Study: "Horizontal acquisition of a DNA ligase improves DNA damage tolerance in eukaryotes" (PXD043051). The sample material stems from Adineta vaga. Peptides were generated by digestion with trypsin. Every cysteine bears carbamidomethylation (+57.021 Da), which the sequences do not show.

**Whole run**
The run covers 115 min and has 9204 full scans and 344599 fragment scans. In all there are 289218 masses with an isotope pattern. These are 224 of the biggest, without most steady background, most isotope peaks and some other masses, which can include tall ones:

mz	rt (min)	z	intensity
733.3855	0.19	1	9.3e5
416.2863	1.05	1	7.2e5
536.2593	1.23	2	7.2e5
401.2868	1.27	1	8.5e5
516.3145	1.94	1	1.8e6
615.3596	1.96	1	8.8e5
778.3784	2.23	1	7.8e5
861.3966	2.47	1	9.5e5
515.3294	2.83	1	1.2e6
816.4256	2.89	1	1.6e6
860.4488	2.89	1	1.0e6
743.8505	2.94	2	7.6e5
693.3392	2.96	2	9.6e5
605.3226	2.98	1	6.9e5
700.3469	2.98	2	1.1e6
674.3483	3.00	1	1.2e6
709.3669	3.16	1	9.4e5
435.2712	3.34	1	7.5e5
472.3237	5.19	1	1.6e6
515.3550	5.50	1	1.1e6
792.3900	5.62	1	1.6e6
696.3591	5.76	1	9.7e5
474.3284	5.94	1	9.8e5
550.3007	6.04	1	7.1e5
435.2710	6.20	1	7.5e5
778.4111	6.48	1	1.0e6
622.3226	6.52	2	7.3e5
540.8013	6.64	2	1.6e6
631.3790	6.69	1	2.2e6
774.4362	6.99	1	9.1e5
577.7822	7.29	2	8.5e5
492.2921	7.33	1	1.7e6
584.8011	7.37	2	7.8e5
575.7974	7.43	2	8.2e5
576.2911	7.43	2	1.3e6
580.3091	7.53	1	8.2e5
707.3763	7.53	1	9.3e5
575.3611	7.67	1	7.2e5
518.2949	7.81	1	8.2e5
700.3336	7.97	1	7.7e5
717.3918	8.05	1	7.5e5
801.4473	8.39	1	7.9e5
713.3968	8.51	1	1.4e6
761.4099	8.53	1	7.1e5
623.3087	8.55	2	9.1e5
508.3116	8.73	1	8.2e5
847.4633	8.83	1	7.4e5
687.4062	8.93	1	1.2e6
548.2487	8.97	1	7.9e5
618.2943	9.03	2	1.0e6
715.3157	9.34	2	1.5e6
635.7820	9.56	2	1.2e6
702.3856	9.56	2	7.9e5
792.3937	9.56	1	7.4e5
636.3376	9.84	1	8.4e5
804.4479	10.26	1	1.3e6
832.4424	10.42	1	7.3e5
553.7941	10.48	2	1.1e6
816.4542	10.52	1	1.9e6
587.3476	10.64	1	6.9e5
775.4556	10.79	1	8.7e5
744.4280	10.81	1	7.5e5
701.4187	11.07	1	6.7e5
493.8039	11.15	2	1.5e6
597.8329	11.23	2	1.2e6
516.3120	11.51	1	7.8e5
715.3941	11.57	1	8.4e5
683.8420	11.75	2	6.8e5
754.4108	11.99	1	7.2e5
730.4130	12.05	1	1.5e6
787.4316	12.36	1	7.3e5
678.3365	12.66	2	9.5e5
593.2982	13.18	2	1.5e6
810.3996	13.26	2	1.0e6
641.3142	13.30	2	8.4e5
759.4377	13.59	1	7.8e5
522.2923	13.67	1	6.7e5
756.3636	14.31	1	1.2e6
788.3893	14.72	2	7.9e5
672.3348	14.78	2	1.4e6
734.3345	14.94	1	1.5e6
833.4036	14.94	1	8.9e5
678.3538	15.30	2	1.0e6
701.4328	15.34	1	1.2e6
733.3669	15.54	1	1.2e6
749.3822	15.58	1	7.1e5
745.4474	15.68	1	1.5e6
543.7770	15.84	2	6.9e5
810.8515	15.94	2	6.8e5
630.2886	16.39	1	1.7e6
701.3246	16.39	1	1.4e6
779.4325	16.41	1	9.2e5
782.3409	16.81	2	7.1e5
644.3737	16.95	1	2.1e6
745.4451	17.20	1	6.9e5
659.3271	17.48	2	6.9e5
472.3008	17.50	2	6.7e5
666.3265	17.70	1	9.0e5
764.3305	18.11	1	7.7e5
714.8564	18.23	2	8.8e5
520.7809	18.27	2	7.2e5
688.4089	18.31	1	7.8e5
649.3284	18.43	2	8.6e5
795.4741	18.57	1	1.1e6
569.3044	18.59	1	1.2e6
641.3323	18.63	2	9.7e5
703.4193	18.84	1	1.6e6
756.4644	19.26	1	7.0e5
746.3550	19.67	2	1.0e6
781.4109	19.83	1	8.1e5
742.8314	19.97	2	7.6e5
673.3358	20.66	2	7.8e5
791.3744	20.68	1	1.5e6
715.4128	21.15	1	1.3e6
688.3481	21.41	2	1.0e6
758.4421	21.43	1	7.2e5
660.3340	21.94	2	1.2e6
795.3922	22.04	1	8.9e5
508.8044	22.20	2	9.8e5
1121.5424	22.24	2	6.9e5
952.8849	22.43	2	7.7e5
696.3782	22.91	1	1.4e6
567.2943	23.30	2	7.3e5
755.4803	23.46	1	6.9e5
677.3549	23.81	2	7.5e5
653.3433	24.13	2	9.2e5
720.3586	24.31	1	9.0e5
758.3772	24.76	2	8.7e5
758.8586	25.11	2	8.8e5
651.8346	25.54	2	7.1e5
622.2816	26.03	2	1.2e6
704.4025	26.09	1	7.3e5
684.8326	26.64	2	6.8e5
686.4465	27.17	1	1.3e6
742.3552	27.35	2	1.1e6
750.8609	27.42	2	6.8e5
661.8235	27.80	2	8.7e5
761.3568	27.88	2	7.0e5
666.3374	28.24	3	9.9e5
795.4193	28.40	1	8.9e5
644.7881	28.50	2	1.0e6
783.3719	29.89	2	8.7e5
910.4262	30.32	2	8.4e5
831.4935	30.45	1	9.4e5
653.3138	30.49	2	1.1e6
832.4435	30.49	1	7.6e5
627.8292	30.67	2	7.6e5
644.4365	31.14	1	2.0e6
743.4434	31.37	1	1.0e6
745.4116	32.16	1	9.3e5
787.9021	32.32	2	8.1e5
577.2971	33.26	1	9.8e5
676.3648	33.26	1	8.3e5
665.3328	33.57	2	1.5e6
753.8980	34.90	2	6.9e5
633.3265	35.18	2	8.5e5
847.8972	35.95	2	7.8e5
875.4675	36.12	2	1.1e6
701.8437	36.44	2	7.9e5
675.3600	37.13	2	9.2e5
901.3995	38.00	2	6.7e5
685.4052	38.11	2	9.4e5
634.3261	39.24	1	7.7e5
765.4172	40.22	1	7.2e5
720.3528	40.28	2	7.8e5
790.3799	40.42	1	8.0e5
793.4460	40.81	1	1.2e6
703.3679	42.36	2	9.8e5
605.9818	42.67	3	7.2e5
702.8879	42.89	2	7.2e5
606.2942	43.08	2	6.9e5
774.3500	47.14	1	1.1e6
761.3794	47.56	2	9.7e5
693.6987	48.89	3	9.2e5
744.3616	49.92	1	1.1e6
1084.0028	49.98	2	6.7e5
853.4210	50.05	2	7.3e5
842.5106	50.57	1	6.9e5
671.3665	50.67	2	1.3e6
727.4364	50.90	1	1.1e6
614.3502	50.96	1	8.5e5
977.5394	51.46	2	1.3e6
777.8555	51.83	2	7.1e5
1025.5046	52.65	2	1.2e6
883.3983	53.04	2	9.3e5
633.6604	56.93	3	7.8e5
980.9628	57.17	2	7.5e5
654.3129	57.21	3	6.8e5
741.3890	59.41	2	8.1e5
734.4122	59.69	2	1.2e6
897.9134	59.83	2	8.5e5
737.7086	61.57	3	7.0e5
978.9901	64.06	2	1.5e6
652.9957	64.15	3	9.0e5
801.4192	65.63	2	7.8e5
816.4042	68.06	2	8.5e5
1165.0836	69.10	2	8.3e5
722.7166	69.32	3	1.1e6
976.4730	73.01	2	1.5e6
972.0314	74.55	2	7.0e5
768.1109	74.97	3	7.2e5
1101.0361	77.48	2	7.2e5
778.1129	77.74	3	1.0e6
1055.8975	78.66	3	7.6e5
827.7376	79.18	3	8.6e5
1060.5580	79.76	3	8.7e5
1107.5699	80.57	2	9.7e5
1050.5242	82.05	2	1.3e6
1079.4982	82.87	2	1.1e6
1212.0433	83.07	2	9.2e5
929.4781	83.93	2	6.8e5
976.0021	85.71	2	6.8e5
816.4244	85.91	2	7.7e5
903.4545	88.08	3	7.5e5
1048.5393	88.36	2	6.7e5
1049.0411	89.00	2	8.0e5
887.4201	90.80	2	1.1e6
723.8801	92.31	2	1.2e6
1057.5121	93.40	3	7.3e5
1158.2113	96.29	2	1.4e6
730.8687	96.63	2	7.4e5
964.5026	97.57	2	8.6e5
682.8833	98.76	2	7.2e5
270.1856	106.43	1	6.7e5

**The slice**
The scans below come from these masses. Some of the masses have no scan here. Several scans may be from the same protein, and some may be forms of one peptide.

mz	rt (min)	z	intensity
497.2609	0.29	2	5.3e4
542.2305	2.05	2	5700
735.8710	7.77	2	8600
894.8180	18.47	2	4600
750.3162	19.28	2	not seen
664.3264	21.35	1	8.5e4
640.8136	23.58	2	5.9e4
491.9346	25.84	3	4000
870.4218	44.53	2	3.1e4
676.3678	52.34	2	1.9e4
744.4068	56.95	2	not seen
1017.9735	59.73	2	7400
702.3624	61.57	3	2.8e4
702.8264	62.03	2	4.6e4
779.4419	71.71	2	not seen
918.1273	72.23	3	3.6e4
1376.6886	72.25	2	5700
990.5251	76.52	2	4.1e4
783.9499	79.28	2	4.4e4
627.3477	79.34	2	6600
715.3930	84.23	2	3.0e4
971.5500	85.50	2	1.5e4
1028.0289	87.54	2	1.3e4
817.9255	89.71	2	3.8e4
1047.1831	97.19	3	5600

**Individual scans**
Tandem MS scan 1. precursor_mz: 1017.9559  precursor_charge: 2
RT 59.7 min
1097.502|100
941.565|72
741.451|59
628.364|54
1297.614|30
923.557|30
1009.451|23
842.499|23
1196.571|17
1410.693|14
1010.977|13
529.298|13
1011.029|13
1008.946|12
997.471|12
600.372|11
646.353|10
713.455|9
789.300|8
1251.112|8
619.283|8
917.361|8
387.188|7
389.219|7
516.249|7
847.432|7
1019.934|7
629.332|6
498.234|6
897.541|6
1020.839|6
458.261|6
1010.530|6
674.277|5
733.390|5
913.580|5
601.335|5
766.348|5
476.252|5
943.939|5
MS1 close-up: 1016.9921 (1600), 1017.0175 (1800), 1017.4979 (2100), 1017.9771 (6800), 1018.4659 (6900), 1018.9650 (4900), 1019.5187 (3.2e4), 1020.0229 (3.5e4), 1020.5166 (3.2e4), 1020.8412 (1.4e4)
Explained peaks:
674.277,y6
789.300,y7 +D
917.361,y8 +Q
389.219,b3 +QFI
476.252,b4 +S
646.353,b6 +GL
733.390,b7 +S
847.432,b8 +N
516.249,b5-NH3
629.332,b6-NH3
1008.946,precursor-H2O^2
1009.451,precursor-NH3^2
Best match: QFISGLSNGDVQDCHVGAM, probability 0.90
Source protein: Thymidine phosphorylase (EDS130_LOCUS12649, A0A814DR03, Adineta ricciae)

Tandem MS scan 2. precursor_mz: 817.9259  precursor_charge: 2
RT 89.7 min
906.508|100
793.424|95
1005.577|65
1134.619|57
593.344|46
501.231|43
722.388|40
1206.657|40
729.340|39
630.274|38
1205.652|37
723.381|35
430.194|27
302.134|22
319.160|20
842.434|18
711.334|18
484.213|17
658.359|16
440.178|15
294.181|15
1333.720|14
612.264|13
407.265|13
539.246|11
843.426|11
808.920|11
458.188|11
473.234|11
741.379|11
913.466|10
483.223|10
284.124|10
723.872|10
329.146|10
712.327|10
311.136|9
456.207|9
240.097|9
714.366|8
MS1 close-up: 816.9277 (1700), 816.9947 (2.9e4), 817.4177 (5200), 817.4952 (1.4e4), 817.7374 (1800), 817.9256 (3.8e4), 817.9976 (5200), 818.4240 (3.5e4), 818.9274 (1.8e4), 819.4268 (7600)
Explained peaks:
294.181,y2 +FK
407.265,y3 +L
593.344,y4 +W
722.388,y5 +E
793.424,y6 +A
906.508,y7 +L
1005.577,y8 +V
1134.619,y9 +E
1205.652,y10 +A
1333.720,y11 +Q
302.134,b3 +TAE
430.194,b4 +Q
501.231,b5 +A
630.274,b6 +E
729.340,b7 +V
842.434,b8 +L
913.466,b9 +A
658.359,y11-H2O^2
284.124,b3-H2O
483.223,b5-H2O
612.264,b6-H2O
711.334,b7-H2O
473.234,a5
808.920,precursor-H2O^2
311.136,int(AEQ-H2O)
329.146,int(AEQ)
458.188,int(EQAE)
1206.657,y10 M+1
Best match: TAEQAEVLAEWLFK, probability 0.99
Source protein: Thymidine phosphorylase (EDS130_LOCUS12649, A0A814DR03, Adineta ricciae)

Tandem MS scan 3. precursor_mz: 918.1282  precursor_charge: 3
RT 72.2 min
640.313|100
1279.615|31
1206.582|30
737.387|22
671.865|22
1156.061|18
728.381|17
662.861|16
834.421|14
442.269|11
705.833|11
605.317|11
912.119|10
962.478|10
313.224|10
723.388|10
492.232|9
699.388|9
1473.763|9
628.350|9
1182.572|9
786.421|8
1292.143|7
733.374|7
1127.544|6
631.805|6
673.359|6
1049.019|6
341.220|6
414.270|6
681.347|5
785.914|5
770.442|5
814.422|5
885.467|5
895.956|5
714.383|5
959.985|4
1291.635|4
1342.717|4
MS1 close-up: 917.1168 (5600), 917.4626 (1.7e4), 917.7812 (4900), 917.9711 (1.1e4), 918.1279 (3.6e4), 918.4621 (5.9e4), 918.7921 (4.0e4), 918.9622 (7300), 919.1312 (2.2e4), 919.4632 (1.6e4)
Explained peaks:
492.232,y4
605.317,y5 +L
733.374,y6 +Q
834.421,y7 +T
962.478,y8 +Q
1182.572,y10 +GY
1279.615,y11 +P
640.313,y11^2
705.833,y12^2 +M
1127.544,y20^2
1156.061,y21^2 +G
1206.582,y22^2 +T
1291.635,y24^2 +GI
341.220,b4
442.269,b5 +T
770.442,b9
885.467,b10 +D
628.350,b13^2 +KLE
1342.717,b14 +S
671.865,b14^2
1473.763,b15 +M
737.387,b15^2
785.914,b16^2 +P
814.422,b17^2 +G
895.956,b18^2 +Y
959.985,b19^2 +Q
631.805,y11-NH3^2
662.861,b14-H2O^2
728.381,b15-H2O^2
313.224,a4
414.270,a5
912.119,precursor-H2O^3
786.421,b16^2 M+1
1292.143,y24^2 M+1
Best match: GLGITGGTLDKLESMPGYQTQLTDEK, probability 0.99
Source protein: Thymidine phosphorylase (EDS130_LOCUS12649, A0A814DR03, Adineta ricciae)

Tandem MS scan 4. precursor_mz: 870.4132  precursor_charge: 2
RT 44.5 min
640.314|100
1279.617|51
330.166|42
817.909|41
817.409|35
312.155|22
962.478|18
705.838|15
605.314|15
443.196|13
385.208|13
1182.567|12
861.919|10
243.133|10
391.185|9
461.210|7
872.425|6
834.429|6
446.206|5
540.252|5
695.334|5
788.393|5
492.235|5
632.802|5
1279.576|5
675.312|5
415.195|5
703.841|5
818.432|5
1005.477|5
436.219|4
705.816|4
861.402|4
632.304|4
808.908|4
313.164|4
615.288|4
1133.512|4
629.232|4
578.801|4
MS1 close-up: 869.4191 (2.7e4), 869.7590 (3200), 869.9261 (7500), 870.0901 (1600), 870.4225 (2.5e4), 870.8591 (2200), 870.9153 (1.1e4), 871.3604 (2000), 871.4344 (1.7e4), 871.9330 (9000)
Compared with scan 3, this peptide measures about 1012.55 Da lighter. Shared peaks include that scan's y4, y5, y7, y8, y10, y11, y11^2 and y12^2. Moved by the same mass: scan 3's b14 to 330.166 (b3 here), b15 to 461.210 (b4 here).
Explained peaks:
391.185,y3 +DEK
492.235,y4 +T
605.314,y5 +L
834.429,y7 +TQ
962.478,y8 +Q
1182.567,y10 +GY
1279.617,y11 +P
640.314,y11^2
705.838,y12^2 +M
243.133,b2 +LE
330.166,b3 +S
461.210,b4 +M
615.288,b6 +PG
817.409,y7-NH3
312.155,b3-H2O
443.196,b4-H2O
540.252,b5-H2O
861.402,precursor-H2O^2
446.206,int(PGYQ)
675.312,int(PGYQTQ)
Best match: LESMPGYQTQLTDEK, probability 0.99
Source protein: Thymidine phosphorylase (EDS130_LOCUS12649, A0A814DR03, Adineta ricciae)

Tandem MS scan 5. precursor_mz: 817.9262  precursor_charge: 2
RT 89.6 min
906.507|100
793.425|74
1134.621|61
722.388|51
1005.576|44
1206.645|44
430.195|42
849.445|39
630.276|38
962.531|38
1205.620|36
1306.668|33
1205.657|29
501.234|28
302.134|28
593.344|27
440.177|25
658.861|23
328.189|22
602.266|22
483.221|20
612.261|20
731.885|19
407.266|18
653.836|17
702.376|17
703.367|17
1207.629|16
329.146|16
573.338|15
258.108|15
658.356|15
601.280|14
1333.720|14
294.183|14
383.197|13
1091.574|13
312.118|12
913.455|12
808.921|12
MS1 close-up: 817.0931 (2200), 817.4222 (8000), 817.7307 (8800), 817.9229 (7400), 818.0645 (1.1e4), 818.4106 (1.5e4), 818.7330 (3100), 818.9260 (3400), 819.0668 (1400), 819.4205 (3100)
Same precursor as scan 2 and at about the same time. Shared peaks include scan 2's y4, y5, y6, y7, y8, y9, y10 and y11.
Explained peaks:
294.183,y2 +FK
407.266,y3 +L
593.344,y4 +W
722.388,y5 +E
793.425,y6 +A
906.507,y7 +L
1005.576,y8 +V
1134.621,y9 +E
1205.657,y10 +A
1333.720,y11 +Q
731.885,y12^2 +E
302.134,b3 +TAE
430.195,b4 +Q
501.234,b5 +A
630.276,b6 +E
913.455,b9 +VLA
658.356,y11-H2O^2
483.221,b5-H2O
612.261,b6-H2O
808.921,precursor-H2O^2
258.108,int(EQ)
329.146,int(AEQ)
658.861,y11-H2O^2 M+1
Best match: TAEQAEVLAEWLFK, probability 0.99
Source protein: Thymidine phosphorylase (EDS130_LOCUS12649, A0A814DR03, Adineta ricciae)

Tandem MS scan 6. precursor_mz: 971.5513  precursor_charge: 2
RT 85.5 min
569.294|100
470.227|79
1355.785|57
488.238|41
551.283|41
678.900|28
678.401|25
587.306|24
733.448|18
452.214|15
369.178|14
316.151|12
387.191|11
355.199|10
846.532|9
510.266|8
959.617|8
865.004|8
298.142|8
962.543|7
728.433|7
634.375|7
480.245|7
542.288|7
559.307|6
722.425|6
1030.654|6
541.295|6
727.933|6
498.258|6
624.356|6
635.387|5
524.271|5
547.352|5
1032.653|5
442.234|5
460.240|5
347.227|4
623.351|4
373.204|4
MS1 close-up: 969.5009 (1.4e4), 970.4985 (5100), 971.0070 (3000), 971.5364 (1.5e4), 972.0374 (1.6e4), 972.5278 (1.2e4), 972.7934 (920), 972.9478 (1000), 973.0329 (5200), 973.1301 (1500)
Explained peaks:
347.227,y3 +LSK
547.352,y5 +SI
634.375,y6 +S
733.448,y7 +V
846.532,y8 +I
959.617,y9 +L
1030.654,y10 +A
1355.785,y13 +PNN
678.401,y13^2
727.933,y14^2 +V
316.151,b3 +DVT
387.191,b4 +A
488.238,b5 +T
587.306,b6 +V
298.142,b3-H2O
369.178,b4-H2O
470.227,b5-H2O
569.294,b6-H2O
460.240,a5
559.307,a6
962.543,precursor-H2O^2
510.266,int(PNNAL)
623.351,int(PNNALI)
678.900,y13^2 M+1
728.433,y14^2 M+1
Best match: DVTATVPNNALIVSSILSK, probability 0.99
Source protein: Thymidine phosphorylase (EDS130_LOCUS12649, A0A814DR03, Adineta ricciae)

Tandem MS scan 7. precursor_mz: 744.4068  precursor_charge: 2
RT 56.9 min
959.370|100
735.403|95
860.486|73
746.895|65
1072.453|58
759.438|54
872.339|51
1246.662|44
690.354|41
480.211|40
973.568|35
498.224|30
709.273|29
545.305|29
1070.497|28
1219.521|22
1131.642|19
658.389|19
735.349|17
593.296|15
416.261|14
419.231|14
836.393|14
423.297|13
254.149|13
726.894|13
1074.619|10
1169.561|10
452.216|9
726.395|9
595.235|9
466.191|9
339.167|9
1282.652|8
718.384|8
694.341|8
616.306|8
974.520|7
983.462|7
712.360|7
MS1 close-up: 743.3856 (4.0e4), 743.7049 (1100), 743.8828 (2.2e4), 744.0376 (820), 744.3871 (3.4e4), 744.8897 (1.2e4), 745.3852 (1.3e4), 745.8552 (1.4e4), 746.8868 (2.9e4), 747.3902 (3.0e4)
Explained peaks:
416.261,y3 +IQR
545.305,y4 +E
658.389,y5 +L
759.438,y6 +T
860.486,y7 +T
973.568,y8 +L
1074.619,y9 +T
1131.642,y10 +G
1246.662,y11 +D
339.167,b3-H2O
498.224,b5-NH3
712.360,b7-NH3
735.403,precursor-H2O^2
Best match: QIDGTLTTLEIQR, probability 0.99
Source protein: NAD(P)(+)--arginine ADP-ribosyltransferase (JYZ213_LOCUS1727, A0A813NTU0, Adineta steineri)

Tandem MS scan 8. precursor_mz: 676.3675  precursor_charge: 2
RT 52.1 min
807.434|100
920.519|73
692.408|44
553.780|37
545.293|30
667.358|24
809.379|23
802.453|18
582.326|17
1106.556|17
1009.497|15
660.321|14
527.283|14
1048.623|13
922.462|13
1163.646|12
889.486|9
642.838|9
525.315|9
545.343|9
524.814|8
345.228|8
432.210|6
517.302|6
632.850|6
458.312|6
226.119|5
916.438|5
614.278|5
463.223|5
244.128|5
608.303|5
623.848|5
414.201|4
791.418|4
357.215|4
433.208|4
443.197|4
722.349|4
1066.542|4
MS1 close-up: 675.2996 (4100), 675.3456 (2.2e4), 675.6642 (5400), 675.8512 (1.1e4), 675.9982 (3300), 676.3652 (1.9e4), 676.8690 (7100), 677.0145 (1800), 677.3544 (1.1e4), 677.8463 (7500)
Explained peaks:
345.228,y3 +GIR
458.312,y4 +I
545.343,y5 +S
692.408,y6 +F
807.434,y7 +D
920.519,y8 +I
1048.623,y9 +K
524.814,y9^2
1163.646,y10 +D
582.326,y10^2
632.850,y11^2 +T
432.210,b4
545.293,b5 +I
660.321,b6 +D
623.848,y11-H2O^2
414.201,b4-H2O
527.283,b5-H2O
517.302,a5
667.358,precursor-H2O^2
244.128,int(DK)
357.215,int(DKI)
463.223,int(IDFS)
525.315,y9^2 M+1
Best match: STDKIDFSIGIR, probability 0.99
Source protein: Thymidine phosphorylase (EDS130_LOCUS12649, A0A814DR03, Adineta ricciae)

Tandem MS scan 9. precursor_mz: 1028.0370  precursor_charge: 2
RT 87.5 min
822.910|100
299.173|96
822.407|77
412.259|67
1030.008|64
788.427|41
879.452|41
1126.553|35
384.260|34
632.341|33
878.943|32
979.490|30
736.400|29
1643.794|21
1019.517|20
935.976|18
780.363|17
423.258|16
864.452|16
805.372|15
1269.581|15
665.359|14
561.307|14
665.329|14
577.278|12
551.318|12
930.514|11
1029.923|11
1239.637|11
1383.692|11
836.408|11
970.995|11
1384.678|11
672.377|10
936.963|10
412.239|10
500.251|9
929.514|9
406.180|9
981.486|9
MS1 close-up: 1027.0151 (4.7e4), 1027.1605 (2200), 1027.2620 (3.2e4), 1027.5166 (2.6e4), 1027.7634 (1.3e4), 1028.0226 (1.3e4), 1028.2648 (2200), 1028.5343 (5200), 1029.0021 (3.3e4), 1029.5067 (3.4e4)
Explained peaks: none
Best match: no peptide assigned

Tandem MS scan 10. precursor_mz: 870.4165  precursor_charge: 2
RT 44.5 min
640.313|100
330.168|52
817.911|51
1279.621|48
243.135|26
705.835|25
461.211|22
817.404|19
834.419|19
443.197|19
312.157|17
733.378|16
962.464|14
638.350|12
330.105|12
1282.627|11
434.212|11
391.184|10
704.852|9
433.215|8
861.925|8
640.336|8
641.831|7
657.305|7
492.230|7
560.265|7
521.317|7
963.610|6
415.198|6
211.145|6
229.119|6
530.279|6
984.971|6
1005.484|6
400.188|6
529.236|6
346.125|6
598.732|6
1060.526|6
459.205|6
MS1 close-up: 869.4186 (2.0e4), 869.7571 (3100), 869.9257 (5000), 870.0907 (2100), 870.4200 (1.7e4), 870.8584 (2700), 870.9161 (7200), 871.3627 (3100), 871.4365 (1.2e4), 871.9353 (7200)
Same precursor as scan 4 and at about the same time. Recurring here: that scan's b3, b4, y3, y4, y7, y11, y11^2 and y12^2.
Explained peaks:
391.184,y3 +DEK
492.230,y4 +T
733.378,y6 +QL
834.419,y7 +T
1279.621,y11
640.313,y11^2
705.835,y12^2 +M
243.135,b2 +LE
330.168,b3 +S
461.211,b4 +M
817.404,y7-NH3
312.157,b3-H2O
443.197,b4-H2O
433.215,a4
346.125,int(TDE)
Best match: LESMPGYQTQLTDEK, probability 0.99
Source protein: Thymidine phosphorylase (EDS130_LOCUS12649, A0A814DR03, Adineta ricciae)

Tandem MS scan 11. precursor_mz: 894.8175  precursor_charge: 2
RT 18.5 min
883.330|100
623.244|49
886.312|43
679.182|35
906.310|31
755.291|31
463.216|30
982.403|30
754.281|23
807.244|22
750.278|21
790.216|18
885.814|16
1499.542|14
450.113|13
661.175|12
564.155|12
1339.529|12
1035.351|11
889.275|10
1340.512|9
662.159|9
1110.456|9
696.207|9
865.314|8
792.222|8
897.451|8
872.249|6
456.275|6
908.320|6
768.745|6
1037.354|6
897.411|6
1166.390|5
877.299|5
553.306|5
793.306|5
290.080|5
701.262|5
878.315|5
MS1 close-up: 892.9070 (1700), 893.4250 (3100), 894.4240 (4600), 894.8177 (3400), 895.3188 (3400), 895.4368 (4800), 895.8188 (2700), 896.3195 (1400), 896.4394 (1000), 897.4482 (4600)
Explained peaks:
463.216,y5
623.244,y6 +C
754.281,y7 +M
883.330,y8 +E
982.403,y9 +V
1110.456,y10 +Q
1339.529,y12 +ND
1499.542,y13 +C
750.278,y13^2
290.080,b2 +CE
450.113,b3 +C
564.155,b4 +N
679.182,b5 +D
807.244,b6 +Q
906.310,b7 +V
1035.351,b8 +E
1166.390,b9 +M
865.314,y8-H2O
661.175,b5-H2O
662.159,b5-NH3
790.216,b6-NH3
889.275,b7-NH3
878.315,a7
885.814,precursor-H2O^2
886.312,precursor-NH3^2
Best match: CECNDQVEMCGSDGK, probability 0.99
Source protein: Uncharacterized protein (EDS130_LOCUS2564, A0A813PZJ8, Adineta ricciae)

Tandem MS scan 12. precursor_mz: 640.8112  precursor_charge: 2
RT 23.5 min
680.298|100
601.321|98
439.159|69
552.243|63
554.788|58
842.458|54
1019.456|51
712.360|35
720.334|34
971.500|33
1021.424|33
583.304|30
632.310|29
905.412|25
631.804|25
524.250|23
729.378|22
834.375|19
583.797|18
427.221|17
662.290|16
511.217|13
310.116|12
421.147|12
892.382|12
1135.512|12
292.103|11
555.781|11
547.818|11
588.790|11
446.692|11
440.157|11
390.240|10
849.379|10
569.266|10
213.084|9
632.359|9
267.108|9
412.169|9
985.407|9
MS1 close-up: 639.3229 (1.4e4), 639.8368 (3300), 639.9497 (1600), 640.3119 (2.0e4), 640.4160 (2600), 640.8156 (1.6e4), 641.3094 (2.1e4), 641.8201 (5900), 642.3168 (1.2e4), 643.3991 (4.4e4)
Explained peaks:
601.321,y5
729.378,y6 +Q
842.458,y7 +L
971.500,y8 +E
554.788,y9^2 +H
583.304,y10^2 +G
310.116,b3 +DGH
439.159,b4 +E
552.243,b5 +L
680.298,b6 +Q
892.382,b8 +PD
446.692,b8^2
1021.424,b9 +E
511.217,b9^2
712.360,y6-NH3
292.103,b3-H2O
421.147,b4-H2O
662.290,b6-H2O
524.250,a5
631.804,precursor-H2O^2
267.108,int(HE)
632.310,precursor-H2O^2 M+1
Best match: DGHELQPDEIK, probability 0.99
Source protein: Thymidine phosphorylase (EDS130_LOCUS12649, A0A814DR03, Adineta ricciae)

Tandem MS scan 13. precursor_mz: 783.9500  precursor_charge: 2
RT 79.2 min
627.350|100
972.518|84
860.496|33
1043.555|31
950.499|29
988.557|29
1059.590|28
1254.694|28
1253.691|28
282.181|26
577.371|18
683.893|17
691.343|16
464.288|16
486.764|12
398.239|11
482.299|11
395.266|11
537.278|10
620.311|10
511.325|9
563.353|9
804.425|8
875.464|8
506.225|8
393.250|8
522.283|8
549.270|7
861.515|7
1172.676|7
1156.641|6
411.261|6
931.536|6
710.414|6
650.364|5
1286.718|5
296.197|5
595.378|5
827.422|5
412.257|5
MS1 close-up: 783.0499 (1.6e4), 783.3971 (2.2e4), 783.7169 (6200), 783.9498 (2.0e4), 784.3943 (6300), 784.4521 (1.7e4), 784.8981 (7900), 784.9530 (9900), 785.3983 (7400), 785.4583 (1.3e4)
Explained peaks:
549.270,y4
620.311,y5 +A
691.343,y6 +A
804.425,y7 +L
875.464,y8 +A
972.518,y9 +P
486.764,y9^2
1043.555,y10 +A
522.283,y10^2
1156.641,y11 +L
1253.691,y12 +P
627.350,y12^2
683.893,y13^2 +I
411.261,b4
595.378,b6 +LA
296.197,b3-H2O
393.250,b4-H2O
577.371,b6-H2O
282.181,int(PLA)
395.266,int(IPLA)
563.353,int(PLAPAL)
1254.694,y12 M+1
Best match: ISIPLAPALAACELK, probability 0.99
Source protein: a variant or close relative of Thymidine phosphorylase (EDS130_LOCUS12649, A0A814DR03, Adineta ricciae)

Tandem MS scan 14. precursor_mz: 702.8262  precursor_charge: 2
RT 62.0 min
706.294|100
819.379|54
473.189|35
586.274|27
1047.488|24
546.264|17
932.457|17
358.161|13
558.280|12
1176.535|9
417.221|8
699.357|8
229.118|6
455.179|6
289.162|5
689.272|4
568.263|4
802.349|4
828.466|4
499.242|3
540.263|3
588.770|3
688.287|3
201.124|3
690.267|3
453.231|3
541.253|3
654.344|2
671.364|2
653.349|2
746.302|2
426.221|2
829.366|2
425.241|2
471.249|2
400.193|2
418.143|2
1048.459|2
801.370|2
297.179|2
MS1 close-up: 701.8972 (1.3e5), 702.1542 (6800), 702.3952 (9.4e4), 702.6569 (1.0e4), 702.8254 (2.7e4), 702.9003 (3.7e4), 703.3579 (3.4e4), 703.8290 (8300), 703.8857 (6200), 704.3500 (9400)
Explained peaks:
289.162,y3 +GGR
417.221,y4 +Q
546.264,y5 +E
706.294,y6 +C
819.379,y7 +L
1047.488,y9 +EV
1176.535,y10 +E
588.770,y10^2
229.118,b2 +DL
358.161,b3 +E
586.274,b5 +EV
699.357,b6 +L
400.193,y4-NH3
688.287,y6-H2O
689.272,y6-NH3
801.370,y7-H2O
802.349,y7-NH3
568.263,b5-H2O
201.124,a2
558.280,a5
671.364,a6
418.143,int(CEQ)
471.249,int(LEEV)
Best match: DLEEVLCEQGGR, probability 0.75; or anything else, probability 0.25

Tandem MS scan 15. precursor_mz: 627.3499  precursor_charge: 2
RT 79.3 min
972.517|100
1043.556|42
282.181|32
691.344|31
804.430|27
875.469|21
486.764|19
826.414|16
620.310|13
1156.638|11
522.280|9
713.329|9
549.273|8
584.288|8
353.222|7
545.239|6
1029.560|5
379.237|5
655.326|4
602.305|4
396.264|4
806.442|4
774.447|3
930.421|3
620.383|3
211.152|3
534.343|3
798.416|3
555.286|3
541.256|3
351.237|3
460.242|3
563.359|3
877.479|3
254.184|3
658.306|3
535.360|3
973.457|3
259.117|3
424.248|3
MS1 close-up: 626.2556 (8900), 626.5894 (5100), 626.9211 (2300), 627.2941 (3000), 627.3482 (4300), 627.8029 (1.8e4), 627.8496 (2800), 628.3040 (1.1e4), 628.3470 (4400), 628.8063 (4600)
Relative to scan 13, the neutral mass is about 313.20 Da lighter. The peaks in common include that scan's y6, y7, y8, y9, y9^2, y10, y10^2 and y11. Moved by the same mass: that scan's b6 to 282.181 (b3 here).
Explained peaks:
549.273,y4
620.310,y5 +A
691.344,y6 +A
804.430,y7 +L
875.469,y8 +A
972.517,y9 +P
486.764,y9^2
1043.556,y10 +A
522.280,y10^2
1156.638,y11 +L
282.181,b3 +PLA
379.237,b4 +P
563.359,b6 +AL
602.305,y5-H2O
254.184,a3
535.360,a6
584.288,int(PALAAC)
Best match: PLAPALAACELK, probability 0.99
Source protein: a variant or close relative of Thymidine phosphorylase (EDS130_LOCUS12649, A0A814DR03, Adineta ricciae)

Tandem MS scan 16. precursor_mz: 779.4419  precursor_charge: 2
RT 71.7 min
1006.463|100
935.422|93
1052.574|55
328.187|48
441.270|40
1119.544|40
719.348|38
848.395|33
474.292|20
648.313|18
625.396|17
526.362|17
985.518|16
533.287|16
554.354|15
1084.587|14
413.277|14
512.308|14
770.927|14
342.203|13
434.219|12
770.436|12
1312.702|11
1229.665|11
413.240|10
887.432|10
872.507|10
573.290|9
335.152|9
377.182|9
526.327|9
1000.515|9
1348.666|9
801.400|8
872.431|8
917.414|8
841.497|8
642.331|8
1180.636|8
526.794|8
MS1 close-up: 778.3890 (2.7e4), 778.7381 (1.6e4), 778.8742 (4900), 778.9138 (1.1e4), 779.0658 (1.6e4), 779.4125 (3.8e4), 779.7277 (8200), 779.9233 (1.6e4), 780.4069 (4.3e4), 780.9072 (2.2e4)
Explained peaks:
474.292,y4
872.507,y8
1229.665,y11 +EDL
573.290,b5
801.400,b7 +LD
872.431,b8 +A
985.518,b9 +L
1084.587,b10 +V
1312.702,b12 +LD
1180.636,b11-NH3
770.436,precursor-H2O^2
770.927,precursor-NH3^2
Best match: KSIEDLDALVLDVK, probability 0.99
Source protein: Thymidine phosphorylase (EDS130_LOCUS12649, A0A814DR03, Adineta ricciae)

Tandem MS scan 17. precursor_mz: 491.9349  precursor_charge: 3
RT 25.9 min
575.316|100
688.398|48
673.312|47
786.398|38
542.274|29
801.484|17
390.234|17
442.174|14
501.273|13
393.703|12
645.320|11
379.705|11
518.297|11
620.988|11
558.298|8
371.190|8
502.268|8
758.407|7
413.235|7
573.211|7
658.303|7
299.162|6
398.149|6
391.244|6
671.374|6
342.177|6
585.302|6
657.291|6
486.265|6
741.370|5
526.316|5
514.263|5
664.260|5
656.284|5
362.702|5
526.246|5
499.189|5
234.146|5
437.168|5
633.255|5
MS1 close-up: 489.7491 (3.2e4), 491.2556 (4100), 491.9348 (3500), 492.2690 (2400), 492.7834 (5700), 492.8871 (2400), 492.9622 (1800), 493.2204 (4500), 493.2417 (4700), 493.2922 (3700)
Explained peaks:
234.146,y2 +SK
390.234,y4 +GV
518.297,y5 +Q
575.316,y6 +G
688.398,y7 +I
801.484,y8 +I
413.235,b3 +KFH
542.274,b4 +E
673.312,b5 +M
786.398,b6 +I
393.703,b6^2
501.273,y5-NH3
671.374,y7-NH3
656.284,b5-NH3
645.320,a5
758.407,a6
486.265,precursor-NH3^3
342.177,int(GQGV)
398.149,int(HEM)
Best match: KFHEMIIGQGVSK, probability 0.99
Source protein: Thymidine phosphorylase (EDS130_LOCUS12649, A0A814DR03, Adineta ricciae)

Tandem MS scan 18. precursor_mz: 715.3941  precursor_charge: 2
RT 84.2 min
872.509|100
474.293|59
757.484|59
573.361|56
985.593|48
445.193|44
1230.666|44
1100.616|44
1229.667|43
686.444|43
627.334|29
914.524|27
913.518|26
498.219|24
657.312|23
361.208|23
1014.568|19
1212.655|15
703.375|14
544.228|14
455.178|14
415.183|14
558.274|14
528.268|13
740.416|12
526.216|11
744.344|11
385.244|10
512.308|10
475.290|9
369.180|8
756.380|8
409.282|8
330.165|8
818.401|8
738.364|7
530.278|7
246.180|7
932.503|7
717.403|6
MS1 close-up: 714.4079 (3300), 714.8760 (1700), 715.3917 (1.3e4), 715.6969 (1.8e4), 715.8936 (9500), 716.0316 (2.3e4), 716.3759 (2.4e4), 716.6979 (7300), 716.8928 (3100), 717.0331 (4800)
Against scan 16, this peptide measures about 128.10 Da lighter. Shared peaks include scan 16's y4, y8 and y11. Moved by the same mass: that scan's b5 to 445.193 (b4 here), b8 to 744.344 (b7 here).
Explained peaks:
246.180,y2 +VK
361.208,y3 +D
474.293,y4 +L
573.361,y5 +V
686.444,y6 +L
757.484,y7 +A
872.509,y8 +D
985.593,y9 +L
1100.616,y10 +D
1229.667,y11 +E
330.165,b3 +SIE
445.193,b4 +D
558.274,b5 +L
744.344,b7 +DA
1212.655,y11-NH3
530.278,a5
415.183,int(DLDA)
1230.666,y11 M+1
Best match: SIEDLDALVLDVK, probability 0.99
Source protein: Thymidine phosphorylase (EDS130_LOCUS12649, A0A814DR03, Adineta ricciae)

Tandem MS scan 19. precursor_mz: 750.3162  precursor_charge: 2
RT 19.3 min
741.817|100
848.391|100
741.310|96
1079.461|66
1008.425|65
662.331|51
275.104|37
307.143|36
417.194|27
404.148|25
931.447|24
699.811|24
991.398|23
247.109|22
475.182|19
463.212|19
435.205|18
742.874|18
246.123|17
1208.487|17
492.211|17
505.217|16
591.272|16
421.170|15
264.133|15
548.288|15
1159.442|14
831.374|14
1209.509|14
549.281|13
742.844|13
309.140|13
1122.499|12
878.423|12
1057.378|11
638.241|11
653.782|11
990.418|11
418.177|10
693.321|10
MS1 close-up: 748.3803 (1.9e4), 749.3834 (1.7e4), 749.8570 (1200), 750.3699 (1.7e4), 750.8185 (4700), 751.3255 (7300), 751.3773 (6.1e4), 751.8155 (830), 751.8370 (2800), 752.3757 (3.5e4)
Explained peaks:
307.143,y2 +CK
435.205,y3 +Q
548.288,y4 +L
662.331,y5 +N
848.391,y7 +GE
1008.425,y8 +C
1079.461,y9 +A
1208.487,y10 +E
421.170,b3 +QYE
492.211,b4 +A
417.194,y3-H2O
418.177,y3-NH3
831.374,y7-NH3
990.418,y8-H2O
991.398,y8-NH3
275.104,b2-NH3
404.148,b3-NH3
475.182,b4-NH3
264.133,a2
741.310,precursor-H2O^2
741.817,precursor-NH3^2
Best match: QYEACGENLQCK, probability 0.99
Source protein: Uncharacterized protein (EDS130_LOCUS2564, A0A813PZJ8, Adineta ricciae)

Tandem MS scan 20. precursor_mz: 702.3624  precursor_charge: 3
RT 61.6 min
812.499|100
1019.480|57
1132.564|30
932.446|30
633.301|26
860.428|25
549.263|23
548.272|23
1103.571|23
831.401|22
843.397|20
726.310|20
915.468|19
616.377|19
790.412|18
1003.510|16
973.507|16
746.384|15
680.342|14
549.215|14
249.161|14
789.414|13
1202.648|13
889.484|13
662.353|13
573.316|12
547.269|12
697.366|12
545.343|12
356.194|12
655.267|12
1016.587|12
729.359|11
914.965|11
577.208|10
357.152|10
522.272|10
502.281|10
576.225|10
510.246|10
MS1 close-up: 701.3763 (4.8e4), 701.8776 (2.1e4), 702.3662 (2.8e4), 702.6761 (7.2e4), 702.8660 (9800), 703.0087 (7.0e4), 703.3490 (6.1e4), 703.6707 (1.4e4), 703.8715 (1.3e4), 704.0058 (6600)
Explained peaks: none
Best match: no peptide assigned

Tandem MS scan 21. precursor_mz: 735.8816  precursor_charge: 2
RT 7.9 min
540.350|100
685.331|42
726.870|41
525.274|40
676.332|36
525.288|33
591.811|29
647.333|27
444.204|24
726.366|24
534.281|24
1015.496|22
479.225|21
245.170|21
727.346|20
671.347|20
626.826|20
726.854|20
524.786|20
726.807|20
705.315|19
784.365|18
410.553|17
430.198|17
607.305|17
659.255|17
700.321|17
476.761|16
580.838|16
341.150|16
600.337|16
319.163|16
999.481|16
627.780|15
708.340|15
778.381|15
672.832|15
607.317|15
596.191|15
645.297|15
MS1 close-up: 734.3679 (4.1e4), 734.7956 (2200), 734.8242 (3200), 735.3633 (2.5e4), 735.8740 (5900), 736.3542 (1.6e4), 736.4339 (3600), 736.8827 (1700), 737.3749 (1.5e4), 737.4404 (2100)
Explained peaks: none
Best match: not identified

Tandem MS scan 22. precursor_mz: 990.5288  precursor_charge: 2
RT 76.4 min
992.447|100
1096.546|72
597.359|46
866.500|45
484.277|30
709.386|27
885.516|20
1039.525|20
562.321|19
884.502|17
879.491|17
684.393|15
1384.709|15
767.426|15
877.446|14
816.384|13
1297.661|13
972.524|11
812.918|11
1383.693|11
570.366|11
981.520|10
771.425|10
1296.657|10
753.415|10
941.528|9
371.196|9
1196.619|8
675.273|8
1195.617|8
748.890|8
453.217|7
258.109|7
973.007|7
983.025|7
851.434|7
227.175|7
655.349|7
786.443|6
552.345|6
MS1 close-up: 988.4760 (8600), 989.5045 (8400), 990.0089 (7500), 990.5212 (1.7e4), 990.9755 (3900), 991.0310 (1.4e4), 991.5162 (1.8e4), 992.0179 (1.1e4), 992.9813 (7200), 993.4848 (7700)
Explained peaks:
562.321,y5
709.386,y6 +F
879.491,y8 +GI
1039.525,y9 +C
1096.546,y10 +G
1195.617,y11 +V
1296.657,y12 +T
1383.693,y13 +S
748.890,y14^2 +I
812.918,y15^2 +Q
877.446,y16^2 +E
227.175,b2 +IL
484.277,b4 +EQ
597.359,b5 +I
684.393,b6 +S
884.502,b8 +TV
941.528,b9 +G
767.426,b7-H2O
866.500,b8-H2O
981.520,precursor-H2O^2
258.109,int(EQ)
1196.619,y11 M+1
1297.661,y12 M+1
Best match: ILEQISTVGCGIFSQSLK, probability 0.99
Source protein: Thymidine phosphorylase (EDS130_LOCUS12649, A0A814DR03, Adineta ricciae)

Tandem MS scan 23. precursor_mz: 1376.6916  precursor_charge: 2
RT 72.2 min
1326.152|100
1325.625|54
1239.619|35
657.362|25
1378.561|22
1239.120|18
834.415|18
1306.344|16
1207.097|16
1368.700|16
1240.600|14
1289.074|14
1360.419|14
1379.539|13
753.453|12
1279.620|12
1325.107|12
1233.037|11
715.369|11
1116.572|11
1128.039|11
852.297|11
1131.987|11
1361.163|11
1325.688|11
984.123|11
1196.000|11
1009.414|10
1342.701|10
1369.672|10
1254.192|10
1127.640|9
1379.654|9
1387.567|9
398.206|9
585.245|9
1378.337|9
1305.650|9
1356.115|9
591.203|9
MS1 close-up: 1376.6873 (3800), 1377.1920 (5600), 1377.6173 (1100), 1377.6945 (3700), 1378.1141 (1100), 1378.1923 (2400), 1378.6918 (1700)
The same neutral mass as scan 3, at another charge and at about the same time. The peaks in common include that scan's b14, y7 and y11.
Explained peaks:
834.415,y7
1279.620,y11
657.362,b8
1342.701,b14
1239.120,b24^2
715.369,y6-H2O
1325.688,b14-NH3
1239.619,b24^2 M+1
Best match: GLGITGGTLDKLESMPGYQTQLTDEK, probability 0.60; or anything else, probability 0.40
Source protein: Thymidine phosphorylase (EDS130_LOCUS12649, A0A814DR03, Adineta ricciae), if the peptide is right

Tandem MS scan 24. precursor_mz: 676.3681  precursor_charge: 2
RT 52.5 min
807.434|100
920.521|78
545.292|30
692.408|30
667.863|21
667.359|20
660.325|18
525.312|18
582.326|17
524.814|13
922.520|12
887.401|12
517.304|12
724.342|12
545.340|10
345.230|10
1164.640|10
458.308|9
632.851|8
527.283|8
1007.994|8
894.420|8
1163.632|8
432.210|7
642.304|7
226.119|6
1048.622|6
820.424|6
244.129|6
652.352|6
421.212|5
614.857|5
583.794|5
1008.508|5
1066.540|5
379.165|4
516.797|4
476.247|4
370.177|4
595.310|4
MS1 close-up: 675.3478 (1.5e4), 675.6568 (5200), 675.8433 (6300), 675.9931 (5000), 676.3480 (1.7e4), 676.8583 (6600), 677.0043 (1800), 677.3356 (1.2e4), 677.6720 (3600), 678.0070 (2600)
Same precursor as scan 8 and at about the same time. The peaks in common include that scan's y6, y7, y8, y9, y9^2, y10, y10^2 and y11^2.
Explained peaks:
345.230,y3 +GIR
458.308,y4 +I
545.340,y5 +S
692.408,y6 +F
807.434,y7 +D
920.521,y8 +I
1048.622,y9 +K
524.814,y9^2
1163.632,y10 +D
582.326,y10^2
632.851,y11^2 +T
432.210,b4
545.292,b5 +I
660.325,b6 +D
894.420,b8 +FS
527.283,b5-H2O
642.304,b6-H2O
667.359,precursor-H2O^2
667.863,precursor-NH3^2
244.129,int(DK)
1164.640,y10 M+1
Best match: STDKIDFSIGIR, probability 0.99
Source protein: Thymidine phosphorylase (EDS130_LOCUS12649, A0A814DR03, Adineta ricciae)

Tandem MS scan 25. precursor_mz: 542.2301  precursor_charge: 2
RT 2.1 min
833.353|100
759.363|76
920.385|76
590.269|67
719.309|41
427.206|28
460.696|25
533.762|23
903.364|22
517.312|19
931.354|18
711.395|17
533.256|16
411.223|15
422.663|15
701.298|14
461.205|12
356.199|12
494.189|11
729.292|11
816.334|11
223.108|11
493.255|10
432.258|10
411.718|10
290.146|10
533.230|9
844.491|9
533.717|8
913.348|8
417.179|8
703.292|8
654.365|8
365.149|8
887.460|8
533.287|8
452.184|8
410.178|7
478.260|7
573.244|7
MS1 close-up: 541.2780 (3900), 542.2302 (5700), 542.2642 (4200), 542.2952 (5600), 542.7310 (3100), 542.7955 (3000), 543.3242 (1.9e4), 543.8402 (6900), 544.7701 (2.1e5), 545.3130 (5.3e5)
Explained peaks:
290.146,y2 +DR
427.206,y3 +H
590.269,y4 +Y
719.309,y5 +E
833.353,y6 +N
417.179,y6^2
920.385,y7 +S
460.696,y7^2
365.149,b3 +YSN
494.189,b4 +E
410.178,y3-NH3
573.244,y4-NH3
701.298,y5-H2O
816.334,y6-NH3
903.364,y7-NH3
452.184,y7-NH3^2
223.108,a2
533.717,precursor-NH3^2
Best match: YSNEYHDR, probability 0.99
Source protein: BZIP domain-containing protein (IZO911_LOCUS25163, A0A818QUR7, Adineta steineri)

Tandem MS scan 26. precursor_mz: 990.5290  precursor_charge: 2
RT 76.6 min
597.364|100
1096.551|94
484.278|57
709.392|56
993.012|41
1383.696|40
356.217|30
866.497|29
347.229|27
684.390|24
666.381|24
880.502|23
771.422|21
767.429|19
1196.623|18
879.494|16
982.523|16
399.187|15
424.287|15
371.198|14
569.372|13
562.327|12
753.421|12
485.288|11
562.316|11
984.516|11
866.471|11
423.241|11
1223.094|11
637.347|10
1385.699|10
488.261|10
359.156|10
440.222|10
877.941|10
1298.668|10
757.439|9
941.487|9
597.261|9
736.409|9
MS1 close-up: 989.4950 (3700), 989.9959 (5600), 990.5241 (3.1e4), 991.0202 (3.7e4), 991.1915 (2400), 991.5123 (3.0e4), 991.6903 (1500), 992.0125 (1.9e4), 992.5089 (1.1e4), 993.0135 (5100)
The same precursor as scan 22 and at about the same time. Recurring here: scan 22's b4, b5, b6, y5, y6, y8, y10 and y13.
Explained peaks:
347.229,y3 +SLK
562.316,y5 +SQ
709.392,y6 +F
879.494,y8 +GI
1096.551,y10 +GC
1383.696,y13 +STV
356.217,b3 +ILE
484.278,b4 +Q
597.364,b5 +I
684.390,b6 +S
666.381,b6-H2O
767.429,b7-H2O
866.497,b8-H2O
Best match: ILEQISTVGCGIFSQSLK, probability 0.99
Source protein: Thymidine phosphorylase (EDS130_LOCUS12649, A0A814DR03, Adineta ricciae)

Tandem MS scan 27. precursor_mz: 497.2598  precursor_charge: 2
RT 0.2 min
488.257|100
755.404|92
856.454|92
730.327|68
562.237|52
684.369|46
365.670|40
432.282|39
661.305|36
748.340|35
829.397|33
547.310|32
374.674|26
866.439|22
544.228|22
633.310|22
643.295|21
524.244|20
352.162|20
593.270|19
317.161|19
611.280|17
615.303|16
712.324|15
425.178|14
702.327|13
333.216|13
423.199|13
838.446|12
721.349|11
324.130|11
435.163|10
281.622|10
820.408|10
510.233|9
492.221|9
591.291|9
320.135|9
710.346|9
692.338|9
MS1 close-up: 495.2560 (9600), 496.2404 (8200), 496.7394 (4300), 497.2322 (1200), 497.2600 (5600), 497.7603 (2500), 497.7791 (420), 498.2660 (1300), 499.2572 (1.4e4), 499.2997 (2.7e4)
Explained peaks:
333.216,y3 +SVK
432.282,y4 +V
547.310,y5 +D
684.369,y6 +H
755.404,y7 +A
856.454,y8 +T
562.237,b5
281.622,b5^2
661.305,b6 +V
748.340,b7 +S
374.674,b7^2
838.446,y8-H2O
544.228,b5-H2O
643.295,b6-H2O
730.327,b7-H2O
365.670,b7-H2O^2
829.397,b8-H2O
633.310,a6
488.257,precursor-H2O^2
324.130,int(AHD)
352.162,int(HDV)
423.199,int(AHDV)
425.178,int(TAHD)
Best match: HTAHDVSVK, probability 0.99
Source protein: Uncharacterized protein (XAT740_LOCUS43964, A0A815Y2I5, Adineta ricciae)

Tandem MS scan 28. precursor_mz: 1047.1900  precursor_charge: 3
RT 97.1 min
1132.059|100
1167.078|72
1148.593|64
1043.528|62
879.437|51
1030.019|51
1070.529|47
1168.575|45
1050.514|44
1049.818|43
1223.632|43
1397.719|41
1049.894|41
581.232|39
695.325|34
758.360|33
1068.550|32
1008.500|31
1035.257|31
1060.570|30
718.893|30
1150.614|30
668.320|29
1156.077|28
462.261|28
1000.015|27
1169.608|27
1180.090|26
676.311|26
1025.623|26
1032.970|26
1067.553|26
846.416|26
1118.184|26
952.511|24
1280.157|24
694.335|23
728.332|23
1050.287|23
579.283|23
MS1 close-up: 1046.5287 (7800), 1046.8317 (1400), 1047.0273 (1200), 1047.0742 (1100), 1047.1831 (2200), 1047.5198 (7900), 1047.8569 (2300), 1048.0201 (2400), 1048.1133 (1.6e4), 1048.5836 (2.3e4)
Explained peaks: none
Best match: not identified

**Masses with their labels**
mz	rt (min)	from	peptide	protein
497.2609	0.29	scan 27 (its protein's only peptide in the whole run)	HTAHDVSVK	Uncharacterized protein (A0A815Y2I5) (rests on one peptide)
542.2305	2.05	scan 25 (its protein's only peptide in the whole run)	YSNEYHDR	BZIP domain-containing protein (A0A818QUR7) (rests on one peptide)
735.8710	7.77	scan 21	not assigned	-
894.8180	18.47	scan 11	CECNDQVEMCGSDGK	Uncharacterized protein (A0A813PZJ8)
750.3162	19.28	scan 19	QYEACGENLQCK	Uncharacterized protein (A0A813PZJ8)
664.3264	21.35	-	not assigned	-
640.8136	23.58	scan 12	DGHELQPDEIK	Thymidine phosphorylase (A0A814DR03)
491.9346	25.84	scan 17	KFHEMIIGQGVSK	Thymidine phosphorylase (A0A814DR03)
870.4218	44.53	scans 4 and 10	LESMPGYQTQLTDEK	Thymidine phosphorylase (A0A814DR03)
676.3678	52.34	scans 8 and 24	STDKIDFSIGIR	Thymidine phosphorylase (A0A814DR03)
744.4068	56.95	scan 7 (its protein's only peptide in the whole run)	QIDGTLTTLEIQR	NAD(P)(+)--arginine ADP-ribosyltransferase (A0A813NTU0) (rests on one peptide)
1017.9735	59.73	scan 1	QFISGLSNGDVQDCHVGAM	Thymidine phosphorylase (A0A814DR03)
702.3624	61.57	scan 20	not assigned	-
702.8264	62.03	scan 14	DLEEVLCEQGGR (uncertain)	-
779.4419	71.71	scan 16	KSIEDLDALVLDVK	Thymidine phosphorylase (A0A814DR03)
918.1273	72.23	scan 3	GLGITGGTLDKLESMPGYQTQLTDEK	Thymidine phosphorylase (A0A814DR03)
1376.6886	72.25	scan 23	GLGITGGTLDKLESMPGYQTQLTDEK (uncertain)	Thymidine phosphorylase (A0A814DR03), if the peptide is right
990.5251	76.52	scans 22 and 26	ILEQISTVGCGIFSQSLK	Thymidine phosphorylase (A0A814DR03)
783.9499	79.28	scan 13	ISIPLAPALAACELK	a variant or close relative of Thymidine phosphorylase (A0A814DR03)
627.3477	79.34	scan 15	PLAPALAACELK	a variant or close relative of Thymidine phosphorylase (A0A814DR03)
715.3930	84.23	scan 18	SIEDLDALVLDVK	Thymidine phosphorylase (A0A814DR03)
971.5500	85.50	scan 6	DVTATVPNNALIVSSILSK	Thymidine phosphorylase (A0A814DR03)
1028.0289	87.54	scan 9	not assigned	-
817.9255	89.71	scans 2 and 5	TAEQAEVLAEWLFK	Thymidine phosphorylase (A0A814DR03)
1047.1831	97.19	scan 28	not assigned	-

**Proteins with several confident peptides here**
- Scans 1, 2, 3, 4, 5, 6, 8, 10, 12, 13, 15, 16, 17, 18, 22, 24 and 26: 13 peptides of Thymidine phosphorylase (EDS130_LOCUS12649, A0A814DR03, Adineta ricciae) or of its close relatives. Scan 23 may belong here too.
- Scans 11 and 19: 2 peptides of Uncharacterized protein (EDS130_LOCUS2564, A0A813PZJ8, Adineta ricciae). These scans cover residues 85-96 and 110-124 of its 266 residues.